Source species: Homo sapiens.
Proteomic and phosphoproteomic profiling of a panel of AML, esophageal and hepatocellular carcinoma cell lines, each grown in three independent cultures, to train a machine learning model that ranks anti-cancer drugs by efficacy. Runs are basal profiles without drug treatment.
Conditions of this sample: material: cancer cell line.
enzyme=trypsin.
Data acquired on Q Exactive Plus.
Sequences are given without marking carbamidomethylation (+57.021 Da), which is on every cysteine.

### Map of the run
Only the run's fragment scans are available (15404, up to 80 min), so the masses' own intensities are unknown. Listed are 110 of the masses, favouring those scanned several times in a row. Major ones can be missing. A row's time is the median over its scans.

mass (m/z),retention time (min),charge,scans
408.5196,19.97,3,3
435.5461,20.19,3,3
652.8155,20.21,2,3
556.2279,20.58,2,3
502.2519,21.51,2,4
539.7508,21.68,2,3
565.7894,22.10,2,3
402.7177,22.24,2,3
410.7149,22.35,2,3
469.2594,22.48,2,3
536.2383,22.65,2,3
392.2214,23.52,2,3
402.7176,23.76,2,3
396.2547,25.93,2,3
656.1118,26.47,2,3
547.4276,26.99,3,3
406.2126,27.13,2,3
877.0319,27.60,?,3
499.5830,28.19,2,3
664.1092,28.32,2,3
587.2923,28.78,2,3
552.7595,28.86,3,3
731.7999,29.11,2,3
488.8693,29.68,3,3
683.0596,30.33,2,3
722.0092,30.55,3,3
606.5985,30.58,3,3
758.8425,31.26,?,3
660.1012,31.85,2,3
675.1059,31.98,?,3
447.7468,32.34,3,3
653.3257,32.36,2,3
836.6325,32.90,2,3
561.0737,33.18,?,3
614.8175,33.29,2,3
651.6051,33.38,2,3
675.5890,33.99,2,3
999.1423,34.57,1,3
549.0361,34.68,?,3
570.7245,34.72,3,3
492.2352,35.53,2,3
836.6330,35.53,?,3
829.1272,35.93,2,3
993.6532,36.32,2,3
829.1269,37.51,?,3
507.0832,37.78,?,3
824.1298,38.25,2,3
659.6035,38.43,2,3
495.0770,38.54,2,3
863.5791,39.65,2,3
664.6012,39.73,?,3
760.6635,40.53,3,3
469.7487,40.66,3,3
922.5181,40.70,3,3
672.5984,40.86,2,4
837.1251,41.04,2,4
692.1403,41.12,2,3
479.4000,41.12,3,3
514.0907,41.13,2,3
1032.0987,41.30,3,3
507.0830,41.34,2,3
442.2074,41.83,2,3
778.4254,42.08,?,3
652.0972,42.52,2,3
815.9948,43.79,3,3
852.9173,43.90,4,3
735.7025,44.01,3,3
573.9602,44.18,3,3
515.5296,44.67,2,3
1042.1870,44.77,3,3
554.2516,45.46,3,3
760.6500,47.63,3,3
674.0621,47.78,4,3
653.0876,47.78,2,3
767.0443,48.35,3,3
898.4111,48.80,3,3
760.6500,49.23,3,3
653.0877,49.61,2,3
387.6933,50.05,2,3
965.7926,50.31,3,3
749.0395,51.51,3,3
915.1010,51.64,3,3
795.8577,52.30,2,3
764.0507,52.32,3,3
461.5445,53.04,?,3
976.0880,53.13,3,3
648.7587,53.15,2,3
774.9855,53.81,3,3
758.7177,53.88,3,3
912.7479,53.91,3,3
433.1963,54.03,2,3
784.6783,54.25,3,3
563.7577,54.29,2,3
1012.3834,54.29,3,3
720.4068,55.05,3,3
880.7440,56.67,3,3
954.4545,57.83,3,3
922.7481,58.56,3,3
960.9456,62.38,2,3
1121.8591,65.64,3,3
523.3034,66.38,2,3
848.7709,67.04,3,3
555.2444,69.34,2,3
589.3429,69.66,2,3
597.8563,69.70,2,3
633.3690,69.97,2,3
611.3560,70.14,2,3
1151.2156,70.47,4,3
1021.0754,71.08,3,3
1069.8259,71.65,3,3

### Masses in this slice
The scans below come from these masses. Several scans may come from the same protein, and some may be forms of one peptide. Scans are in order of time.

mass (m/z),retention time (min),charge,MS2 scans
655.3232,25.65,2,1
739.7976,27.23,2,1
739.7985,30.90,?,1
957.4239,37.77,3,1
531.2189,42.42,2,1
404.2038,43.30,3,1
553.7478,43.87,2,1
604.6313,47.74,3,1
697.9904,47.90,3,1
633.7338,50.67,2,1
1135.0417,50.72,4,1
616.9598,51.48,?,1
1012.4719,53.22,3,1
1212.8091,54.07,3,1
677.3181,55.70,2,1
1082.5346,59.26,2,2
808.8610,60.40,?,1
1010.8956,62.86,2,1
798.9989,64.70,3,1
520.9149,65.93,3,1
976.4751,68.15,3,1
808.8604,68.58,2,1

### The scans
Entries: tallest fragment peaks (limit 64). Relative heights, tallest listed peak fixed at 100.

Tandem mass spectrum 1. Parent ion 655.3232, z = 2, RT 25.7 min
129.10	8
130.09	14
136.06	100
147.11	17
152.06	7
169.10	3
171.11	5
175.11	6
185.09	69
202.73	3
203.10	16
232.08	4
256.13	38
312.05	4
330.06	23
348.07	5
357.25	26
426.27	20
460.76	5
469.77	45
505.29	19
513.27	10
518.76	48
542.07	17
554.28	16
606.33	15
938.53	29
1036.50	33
Proposed peptides:
1. TTAPTEGKS[+79.9663]PLK 85%
Source protein: RNA-binding protein 15 (RBM15, Q96T37)
Fragment ions: b2-H2O+ 185.09, y9++ 518.76, y9-H3PO4++ 469.77, b3-H2O+ 256.13, y9+ 1036.50, y9-H3PO4+ 938.53, y3+ 357.25, y4-H3PO4+ 426.27, y10-H3PO4++ 505.29, y1+ 147.11, y10++ 554.28, b2+ 203.10, precursor-H3PO4++ 606.33, y1-NH3+ 130.09, internal PTEGK 513.27, y1-H2O+ 129.10, a2+ 175.11, internal AP 169.10

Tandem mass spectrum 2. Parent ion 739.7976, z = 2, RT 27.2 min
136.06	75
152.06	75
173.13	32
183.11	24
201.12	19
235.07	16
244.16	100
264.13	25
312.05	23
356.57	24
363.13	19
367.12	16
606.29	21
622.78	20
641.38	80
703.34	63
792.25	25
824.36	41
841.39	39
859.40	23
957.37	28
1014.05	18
Proposed peptides:
1. VTSSM[+15.9949]SS[+79.9663]PSM[+15.9949]QPK 65%
2. VTSSM[+15.9949]S[+79.9663]SPSM[+15.9949]QPK 25%
The peaks do not settle the modification site.
Source protein: Liprin-alpha-1 (PPFIA1, Q13136)
Fragment ions (first sequence): y2+ 244.16, y6+ 703.34, a2+ 173.13, y8+ 957.37, b2-H2O+ 183.11, y8-H3PO4+ 859.40, y5+ 606.29, b2+ 201.12, internal SM[+15.9949]Q 363.13

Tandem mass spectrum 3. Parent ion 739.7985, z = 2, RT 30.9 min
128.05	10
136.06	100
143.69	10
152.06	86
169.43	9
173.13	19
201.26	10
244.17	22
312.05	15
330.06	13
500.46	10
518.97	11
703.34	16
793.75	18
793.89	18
Proposed peptides:
1. VTSSM[+15.9949]SS[+79.9663]PSM[+15.9949]QPK 25%
2. VTSS[+79.9663]M[+15.9949]SSPSM[+15.9949]QPK 10%
3. VTSSM[+15.9949]S[+79.9663]SPSM[+15.9949]QPK 10%
4. VTS[+79.9663]SM[+15.9949]SSPSM[+15.9949]QPK 5%
The peaks do not settle the modification site.
Source protein: Liprin-alpha-1 (PPFIA1, Q13136), if the peptide is right
Fragment ions (first sequence): y2+ 244.17, a2+ 173.13, y6+ 703.34

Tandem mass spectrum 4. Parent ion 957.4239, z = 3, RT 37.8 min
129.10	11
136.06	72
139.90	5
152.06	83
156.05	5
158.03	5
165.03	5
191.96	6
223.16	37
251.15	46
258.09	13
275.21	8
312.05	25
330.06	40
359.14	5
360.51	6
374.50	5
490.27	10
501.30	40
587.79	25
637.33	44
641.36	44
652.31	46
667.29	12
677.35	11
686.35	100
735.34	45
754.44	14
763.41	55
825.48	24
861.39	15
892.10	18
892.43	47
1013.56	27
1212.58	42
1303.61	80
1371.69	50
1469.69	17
Proposed peptides:
1. HIKEEPLS[+79.9663]EEEPCTSTAIAS[+79.9663]PEKK 90%
Source protein: Nucleolar protein 58 (NOP58, Q9Y2X3)
Fragment ions: y13-H3PO4++ 686.35, b11-H3PO4+ 1303.61, y13-H3PO4+ 1371.69, b2+ 251.15, b11-H3PO4++ 652.31, y13++ 735.34, y6-H3PO4+ 641.36, b5+ 637.33, y11+ 1212.58, y4+ 501.30, a2+ 223.16, y10-H3PO4+ 1013.56, b10-H3PO4++ 587.79, y8-H3PO4+ 825.48, y13+ 1469.69, y7-H3PO4+ 754.44, internal PC 258.09, y1-H2O+ 129.10, b4-H2O+ 490.27, y2+ 275.21, internal PCT 359.14

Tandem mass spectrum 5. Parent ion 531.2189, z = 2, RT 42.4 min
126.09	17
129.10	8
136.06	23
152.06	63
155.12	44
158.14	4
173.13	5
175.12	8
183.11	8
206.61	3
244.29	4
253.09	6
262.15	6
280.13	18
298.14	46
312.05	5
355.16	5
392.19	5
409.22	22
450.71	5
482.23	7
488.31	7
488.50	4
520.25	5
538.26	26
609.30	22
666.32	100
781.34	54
Proposed peptides:
1. S[+79.9663]LDGAEFSR 99%
Source protein: Band 4.1-like protein 1 (EPB41L1, Q9H4G0)
Fragment ions: y6+ 666.32, y7+ 781.34, b3-H3PO4+ 298.14, y4+ 538.26, y3+ 409.22, y5+ 609.30, y1+ 175.12, b2-H3PO4+ 183.11, precursor-H3PO4++ 482.23, a2+ 253.09, y2+ 262.15, y3-NH3+ 392.19, y4-H2O+ 520.25, b4-H3PO4+ 355.16

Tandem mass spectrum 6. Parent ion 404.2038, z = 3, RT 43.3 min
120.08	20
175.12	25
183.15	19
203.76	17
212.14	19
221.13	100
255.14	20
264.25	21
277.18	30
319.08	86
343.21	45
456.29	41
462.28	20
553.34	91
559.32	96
Proposed peptides:
1. HT[+79.9663]PELPLAPR 99%
Source protein: Nuclear receptor corepressor 2 (NCOR2, Q9Y618)
Fragment ions: y5+ 553.34, b2+ 319.08, y3+ 343.21, y4+ 456.29, y5++ 277.18, y1+ 175.12, y2-NH3+ 255.14

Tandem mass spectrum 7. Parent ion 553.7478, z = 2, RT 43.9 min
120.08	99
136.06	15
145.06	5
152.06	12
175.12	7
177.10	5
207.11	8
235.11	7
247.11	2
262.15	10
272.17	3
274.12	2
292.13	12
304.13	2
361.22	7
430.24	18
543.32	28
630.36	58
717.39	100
Proposed peptides:
1. SGFSSIS[+79.9663]VSR 95%
Source protein: Keratin, type II cytoskeletal 6C (KRT6C, P48668) (or a close relative), a common contaminant
Fragment ions: y7-H3PO4+ 717.39, immonium F 120.08, y6-H3PO4+ 630.36, y5-H3PO4+ 543.32, y4-H3PO4+ 430.24, b3+ 292.13, y2+ 262.15, internal FS-CO 207.11, y1+ 175.12, internal FS 235.11, y3+ 361.22, b2+ 145.06, y5-H3PO4++ 272.17, b3-H2O+ 274.12

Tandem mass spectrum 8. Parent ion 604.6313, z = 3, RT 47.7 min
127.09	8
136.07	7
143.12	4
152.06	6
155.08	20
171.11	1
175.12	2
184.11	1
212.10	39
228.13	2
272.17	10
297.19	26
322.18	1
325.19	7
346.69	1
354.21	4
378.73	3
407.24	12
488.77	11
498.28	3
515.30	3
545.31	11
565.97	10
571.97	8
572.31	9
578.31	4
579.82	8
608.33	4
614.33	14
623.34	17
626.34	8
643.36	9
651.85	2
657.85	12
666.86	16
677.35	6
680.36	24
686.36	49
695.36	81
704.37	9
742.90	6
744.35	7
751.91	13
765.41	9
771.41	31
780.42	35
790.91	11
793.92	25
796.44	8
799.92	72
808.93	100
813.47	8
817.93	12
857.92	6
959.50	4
Proposed peptides:
1. PGGLGSSS[+79.9663]LYGLGASRPR 85%
2. PGGLGSS[+79.9663]SLYGLGASRPR 10%
The peaks do not settle the modification site.
Source protein: Keratin, type II cytoskeletal 7 (KRT7, P08729) (or a close relative)
Fragment ions (first sequence): y17-H3PO4++ 808.93, y14-H3PO4++ 695.36, b3+ 212.10, y16-H3PO4++ 780.42, a4+ 297.19, b2+ 155.08, y12-H3PO4++ 623.34, y13-H3PO4++ 666.86, y15-H3PO4++ 751.91, y8++ 407.24, y10++ 545.31, y9++ 488.77, y2+ 272.17, precursor-H3PO4+++ iso1 572.31, y6+ 643.36, y8+ 813.47, y6-NH3+ 626.34, a2+ 127.09, y8-NH3+ 796.44, precursor-H3PO4+++ 571.97, y11-H3PO4++ 579.82, b4+ 325.19, y14++ 744.35, y17++ 857.92, y9-NH3+ 959.50, internal GL-CO 143.12, y4-NH3+ 498.28, y7++ 378.73, y4+ 515.30, y1+ 175.12, internal GGL 228.13, y6++ 322.18, internal GL 171.11, a3+ 184.11

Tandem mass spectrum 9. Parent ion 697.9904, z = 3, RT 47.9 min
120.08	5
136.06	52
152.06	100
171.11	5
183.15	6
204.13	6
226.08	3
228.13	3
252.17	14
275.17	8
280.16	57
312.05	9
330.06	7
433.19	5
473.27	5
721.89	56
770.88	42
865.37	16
Proposed peptides:
1. SSS[+79.9663]PLPTVQLHPQS[+79.9663]PTAGK 55%
2. S[+79.9663]SSPLPTVQLHPQS[+79.9663]PTAGK 15%
3. SS[+79.9663]SPLPTVQLHPQS[+79.9663]PTAGK 15%
The peaks do not settle the modification site.
Source protein: Protocadherin-7 (PCDH7, O60245)
Fragment ions (first sequence): y14-H3PO4++ 721.89, y14++ 770.88, y8+ 865.37, y3+ 275.17, y2+ 204.13, y8++ 433.19, y5+ 473.27, y5-H2O++ 228.13

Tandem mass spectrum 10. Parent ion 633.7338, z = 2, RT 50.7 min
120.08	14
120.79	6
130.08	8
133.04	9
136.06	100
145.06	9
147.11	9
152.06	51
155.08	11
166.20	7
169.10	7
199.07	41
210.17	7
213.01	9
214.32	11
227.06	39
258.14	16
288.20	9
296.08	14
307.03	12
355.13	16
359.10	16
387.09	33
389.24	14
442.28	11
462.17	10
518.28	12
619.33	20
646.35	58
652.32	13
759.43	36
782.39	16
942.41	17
Proposed peptides:
1. [+42.0106]-S[+79.9663]DCYTELEK 99%
Source protein: Protein S100-A16 (S100A16, Q96FQ6)
Fragment ions: b2-H3PO4+ 227.06, b3-H3PO4+ 387.09, y5+ 619.33, y7+ 942.41, y2-H2O+ 258.14, y6+ 782.39, y3+ 389.24, b2-H2O+ 307.03, y4+ 518.28, y1+ 147.11, immonium C(cam) 133.04, y1-NH3+ 130.08

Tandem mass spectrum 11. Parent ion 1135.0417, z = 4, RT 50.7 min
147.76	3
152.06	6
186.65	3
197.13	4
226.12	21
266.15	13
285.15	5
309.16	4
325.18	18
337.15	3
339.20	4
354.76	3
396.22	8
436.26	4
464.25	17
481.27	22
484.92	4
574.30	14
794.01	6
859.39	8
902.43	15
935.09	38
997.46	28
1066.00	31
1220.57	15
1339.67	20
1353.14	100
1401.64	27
Proposed peptides: unidentified

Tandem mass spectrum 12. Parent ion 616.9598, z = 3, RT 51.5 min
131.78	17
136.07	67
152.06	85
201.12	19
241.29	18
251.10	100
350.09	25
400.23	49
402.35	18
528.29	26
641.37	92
Proposed peptides:
1. DYASHLS[+79.9663]PGSIIQPQR 40%
2. DYAS[+79.9663]HLSPGSIIQPQR 10%
3. DY[+79.9663]ASHLSPGSIIQPQR 5%
The peaks do not settle the modification site.
Source protein: Nuclear receptor corepressor 2 (NCOR2, Q9Y618), if the peptide is right
Fragment ions (first sequence): a2+ 251.10, y5+ 641.37, y3+ 400.23, y4+ 528.29, internal SI 201.12

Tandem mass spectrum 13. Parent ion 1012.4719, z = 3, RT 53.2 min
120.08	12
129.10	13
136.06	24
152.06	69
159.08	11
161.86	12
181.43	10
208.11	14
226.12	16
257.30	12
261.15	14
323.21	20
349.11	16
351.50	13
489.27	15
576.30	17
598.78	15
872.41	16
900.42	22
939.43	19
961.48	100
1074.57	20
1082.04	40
Proposed peptides:
1. TGSSS[+79.9663]PPGGPPKPGSQLDSM[+15.9949]LGSLQSDLNK 30%
2. TGSSSPPGGPPKPGS[+79.9663]QLDSM[+15.9949]LGSLQSDLNK 10%
3. TGSSSPPGGPPKPGSQLDS[+79.9663]M[+15.9949]LGSLQSDLNK 10%
4. TGSS[+79.9663]SPPGGPPKPGSQLDSM[+15.9949]LGSLQSDLNK 5%
The peaks do not settle the modification site.
Source protein: Paxillin (PXN, P49023), if the peptide is right
Fragment ions (first sequence): y9+ 961.48, y10+ 1074.57, internal PPK 323.21, y5+ 576.30, y2+ 261.15, y1-H2O+ 129.10, b2+ 159.08

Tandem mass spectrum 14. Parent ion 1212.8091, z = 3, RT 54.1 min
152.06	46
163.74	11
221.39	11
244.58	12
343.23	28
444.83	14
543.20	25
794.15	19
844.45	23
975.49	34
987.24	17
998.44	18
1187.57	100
Proposed peptides:
1. GAPSQDDESGGIEDS[+79.9663]PDRGACST[+79.9663]PDMPQFEPVK 15%
2. GAPS[+79.9663]QDDESGGIEDS[+79.9663]PDRGACSTPDMPQFEPVK 10%
3. GAPSQDDES[+79.9663]GGIEDS[+79.9663]PDRGACSTPDMPQFEPVK 10%
4. GAPSQDDESGGIEDS[+79.9663]PDRGACS[+79.9663]TPDMPQFEPVK 10%
The peaks do not settle the modification site.
Source protein: Band 4.1-like protein 1 (EPB41L1, Q9H4G0), if the peptide is right
Fragment ions (first sequence): y10+ 1187.57, y8+ 975.49, y3+ 343.23, internal PSQDD 543.20, y7+ 844.45

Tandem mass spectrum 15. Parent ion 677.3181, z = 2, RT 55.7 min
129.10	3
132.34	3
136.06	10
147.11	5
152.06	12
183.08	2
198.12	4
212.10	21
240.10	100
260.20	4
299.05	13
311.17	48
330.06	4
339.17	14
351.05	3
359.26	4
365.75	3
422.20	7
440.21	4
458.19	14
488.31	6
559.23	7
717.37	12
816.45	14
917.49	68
Proposed peptides:
1. [+42.0106]-AS[+79.9663]GVTVNDEVIK 99%
Source protein: Cofilin-2 (CFL2, Q9Y281)
Fragment ions: b3-H3PO4+ 240.10, y8+ 917.49, b4-H3PO4+ 339.17, y7+ 816.45, internal VNDE 458.19, y6+ 717.37, y4+ 488.31, y1+ 147.11, b5-H3PO4+ 440.21, y3+ 359.26, y2+ 260.20, y1-H2O+ 129.10, b2-H3PO4+ 183.08

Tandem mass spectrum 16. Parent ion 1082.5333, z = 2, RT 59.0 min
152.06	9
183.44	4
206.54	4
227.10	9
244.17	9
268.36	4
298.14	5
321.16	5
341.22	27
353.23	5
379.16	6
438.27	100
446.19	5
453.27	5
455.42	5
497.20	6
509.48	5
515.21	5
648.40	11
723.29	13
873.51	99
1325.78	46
Proposed peptides:
1. ATGDTS[+79.9663]PEPELLPGAPLPPPK 85%
Source protein: Eukaryotic translation initiation factor 3 subunit G (EIF3G, O75821)
Fragment ions: y4+ 438.27, y9+ 873.51, y13+ 1325.78, y3+ 341.22, y6+ 648.40, internal PE 227.10, y2+ 244.17, b5+ 446.19, internal PELL 453.27, b6-H3PO4+ 515.21

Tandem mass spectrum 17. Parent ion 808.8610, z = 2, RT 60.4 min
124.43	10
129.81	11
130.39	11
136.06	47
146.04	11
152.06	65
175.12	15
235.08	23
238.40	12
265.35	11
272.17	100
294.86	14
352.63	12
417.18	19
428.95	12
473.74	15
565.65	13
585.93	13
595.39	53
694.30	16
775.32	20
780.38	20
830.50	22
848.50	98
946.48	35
Proposed peptides:
1. GVSM[+15.9949]S[+79.9663]LPSS[+79.9663]PLLPR 40%
2. GVS[+79.9663]M[+15.9949]SLPSS[+79.9663]PLLPR 30%
3. GVSM[+15.9949]S[+79.9663]LPS[+79.9663]SPLLPR 10%
4. GVS[+79.9663]M[+15.9949]SLPS[+79.9663]SPLLPR 10%
The peaks do not settle the modification site.
Source protein: Protein TANC1 (TANC1, Q9C0D5)
Fragment ions (first sequence): y2+ 272.17, y8-H3PO4+ 848.50, y5+ 595.39, y8+ 946.48, internal SM[+15.9949] 235.08, y1+ 175.12, y8++ 473.74

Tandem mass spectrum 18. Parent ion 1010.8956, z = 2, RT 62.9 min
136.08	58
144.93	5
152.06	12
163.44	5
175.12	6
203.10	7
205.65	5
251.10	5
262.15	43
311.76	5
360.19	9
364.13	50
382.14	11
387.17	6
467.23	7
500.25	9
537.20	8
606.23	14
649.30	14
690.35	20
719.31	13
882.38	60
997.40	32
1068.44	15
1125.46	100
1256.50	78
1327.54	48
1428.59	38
Proposed peptides:
1. MSYLTAMGADYLS[+79.9663]CDSR 98%
Source protein: Tight junction protein 2 (TJP2, Q9UDY2)
Fragment ions: y10-H3PO4+ 1125.46, y11-H3PO4+ 1256.50, y7-H3PO4+ 882.38, immonium Y 136.08, b3-H2O+ 364.13, y12-H3PO4+ 1327.54, y2+ 262.15, y13-H3PO4+ 1428.59, y8-H3PO4+ 997.40, y9-H3PO4+ 1068.44, y5-H3PO4+ 606.23, b6-H2O+ 649.30, y6-H3PO4+ 719.31, b3+ 382.14, y4+ 537.20, y1+ 175.12, internal SY 251.10

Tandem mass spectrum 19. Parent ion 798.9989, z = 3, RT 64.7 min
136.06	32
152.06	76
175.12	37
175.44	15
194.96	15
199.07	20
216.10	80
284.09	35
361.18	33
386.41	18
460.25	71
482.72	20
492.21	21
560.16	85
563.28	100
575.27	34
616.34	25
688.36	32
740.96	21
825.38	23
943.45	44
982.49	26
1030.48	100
Proposed peptides:
1. SQSSSLLDM[+15.9949]GNMSAS[+79.9663]DLDVADR 90%
Source protein: Isoform 2 of Exocyst complex component 1 (EXOC1, Q9NV70-2) (or a close relative)
Fragment ions: y10-H3PO4+ 1030.48, b2+ 216.10, y4+ 460.25, y9-H3PO4+ 943.45, y1+ 175.12, y5+ 575.27, y3+ 361.18, y6+ 688.36, b2-NH3+ 199.07

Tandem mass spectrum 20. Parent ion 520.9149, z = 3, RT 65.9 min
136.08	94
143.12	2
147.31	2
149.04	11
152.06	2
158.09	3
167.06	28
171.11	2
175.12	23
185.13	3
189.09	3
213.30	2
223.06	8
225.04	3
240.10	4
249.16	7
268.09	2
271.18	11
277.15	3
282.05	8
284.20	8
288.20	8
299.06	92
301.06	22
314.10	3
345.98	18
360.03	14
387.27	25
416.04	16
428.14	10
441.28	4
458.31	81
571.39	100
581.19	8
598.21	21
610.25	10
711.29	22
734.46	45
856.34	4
Proposed peptides:
1. TSS[+79.9663]EDNLYLAVLR 85%
2. TS[+79.9663]SEDNLYLAVLR 5%
The peaks do not settle the modification site.
Source protein: Isoform 4 of Plectin (PLEC, Q15149-4)
Fragment ions (first sequence): y5+ 571.39, immonium Y 136.08, y4+ 458.31, y6+ 734.46, y3+ 387.27, y1+ 175.12, y2-NH3+ 271.18, internal LAV 284.20, y2+ 288.20, internal LY-CO 249.16, y4-NH3+ 441.28, internal LY 277.15, y1-NH3+ 158.09, b2+ 189.09, internal LA 185.13, internal AV 171.11, internal AV-CO 143.12

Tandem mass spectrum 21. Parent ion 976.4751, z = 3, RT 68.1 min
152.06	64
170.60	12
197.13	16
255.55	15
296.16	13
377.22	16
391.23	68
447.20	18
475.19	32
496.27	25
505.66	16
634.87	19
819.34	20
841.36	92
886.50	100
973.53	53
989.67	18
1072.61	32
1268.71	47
Proposed peptides:
1. DSAAPS[+79.9663]PIPGADNLSADPVVSPPTSIPFK 50%
2. DS[+79.9663]AAPSPIPGADNLSADPVVSPPTSIPFK 10%
The peaks do not settle the modification site.
Source protein: FK506-binding protein 15 (FKBP15, Q5T1M5), if the peptide is right
Fragment ions (first sequence): y8+ 886.50, y3+ 391.23, y9+ 973.53, y12+ 1268.71, internal PS[+79.9663]PI 475.19, y10+ 1072.61, internal PPTSI 496.27, b8+ 819.34, y12++ 634.87, internal PV 197.13

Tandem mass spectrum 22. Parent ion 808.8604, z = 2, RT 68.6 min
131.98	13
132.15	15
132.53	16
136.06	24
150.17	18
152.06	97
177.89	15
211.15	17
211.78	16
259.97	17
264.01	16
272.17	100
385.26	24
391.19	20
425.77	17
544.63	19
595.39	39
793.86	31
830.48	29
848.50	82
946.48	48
Proposed peptides:
1. GVS[+79.9663]M[+15.9949]SLPSS[+79.9663]PLLPR 40%
2. GVSM[+15.9949]S[+79.9663]LPSS[+79.9663]PLLPR 35%
3. GVS[+79.9663]M[+15.9949]SLPS[+79.9663]SPLLPR 5%
4. GVSM[+15.9949]S[+79.9663]LPS[+79.9663]SPLLPR 5%
The peaks do not settle the modification site.
Source protein: Protein TANC1 (TANC1, Q9C0D5)
Fragment ions (first sequence): y2+ 272.17, y8-H3PO4+ 848.50, y8+ 946.48, y5+ 595.39, y3+ 385.26

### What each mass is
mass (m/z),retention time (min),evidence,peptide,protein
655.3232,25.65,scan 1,TTAPTEGKS[+79.9663]PLK,RBM15
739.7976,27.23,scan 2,VTSSM[+15.9949]SS[+79.9663]PSM[+15.9949]QPK (site uncertain),PPFIA1
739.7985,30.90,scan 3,VTSSM[+15.9949]SS[+79.9663]PSM[+15.9949]QPK (only a guess),"PPFIA1, if the peptide is right"
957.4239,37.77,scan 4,HIKEEPLS[+79.9663]EEEPCTSTAIAS[+79.9663]PEKK,NOP58
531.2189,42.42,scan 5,S[+79.9663]LDGAEFSR,EPB41L1
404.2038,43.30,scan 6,HT[+79.9663]PELPLAPR,NCOR2
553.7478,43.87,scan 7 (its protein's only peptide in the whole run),SGFSSIS[+79.9663]VSR,"KRT6C (or a close relative), a contaminant (rests on one peptide)"
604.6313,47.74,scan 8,PGGLGSSS[+79.9663]LYGLGASRPR (site uncertain),KRT7 (or a close relative)
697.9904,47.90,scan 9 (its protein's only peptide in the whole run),SSS[+79.9663]PLPTVQLHPQS[+79.9663]PTAGK (site uncertain),PCDH7 (rests on one peptide)
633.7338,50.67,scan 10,[+42.0106]-S[+79.9663]DCYTELEK,S100A16
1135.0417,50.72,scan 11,unlabelled,-
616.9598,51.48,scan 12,DYASHLS[+79.9663]PGSIIQPQR (only a guess),"NCOR2, if the peptide is right"
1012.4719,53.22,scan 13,TGSSS[+79.9663]PPGGPPKPGSQLDSM[+15.9949]LGSLQSDLNK (only a guess),"PXN, if the peptide is right"
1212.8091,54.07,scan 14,GAPSQDDESGGIEDS[+79.9663]PDRGACST[+79.9663]PDMPQFEPVK (only a guess),"EPB41L1, if the peptide is right"
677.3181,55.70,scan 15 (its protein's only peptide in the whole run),[+42.0106]-AS[+79.9663]GVTVNDEVIK,CFL2 (rests on one peptide)
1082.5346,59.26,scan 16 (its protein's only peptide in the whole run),ATGDTS[+79.9663]PEPELLPGAPLPPPK,EIF3G (rests on one peptide)
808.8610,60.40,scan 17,GVSM[+15.9949]S[+79.9663]LPSS[+79.9663]PLLPR (site uncertain),TANC1
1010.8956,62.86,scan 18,MSYLTAMGADYLS[+79.9663]CDSR,TJP2
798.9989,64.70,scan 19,SQSSSLLDM[+15.9949]GNMSAS[+79.9663]DLDVADR,EXOC1 (or a close relative)
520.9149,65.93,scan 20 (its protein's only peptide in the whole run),TSS[+79.9663]EDNLYLAVLR (site uncertain),PLEC (rests on one peptide)
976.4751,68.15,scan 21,DSAAPS[+79.9663]PIPGADNLSADPVVSPPTSIPFK (only a guess),"FKBP15, if the peptide is right"
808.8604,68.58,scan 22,GVS[+79.9663]M[+15.9949]SLPSS[+79.9663]PLLPR (site uncertain),TANC1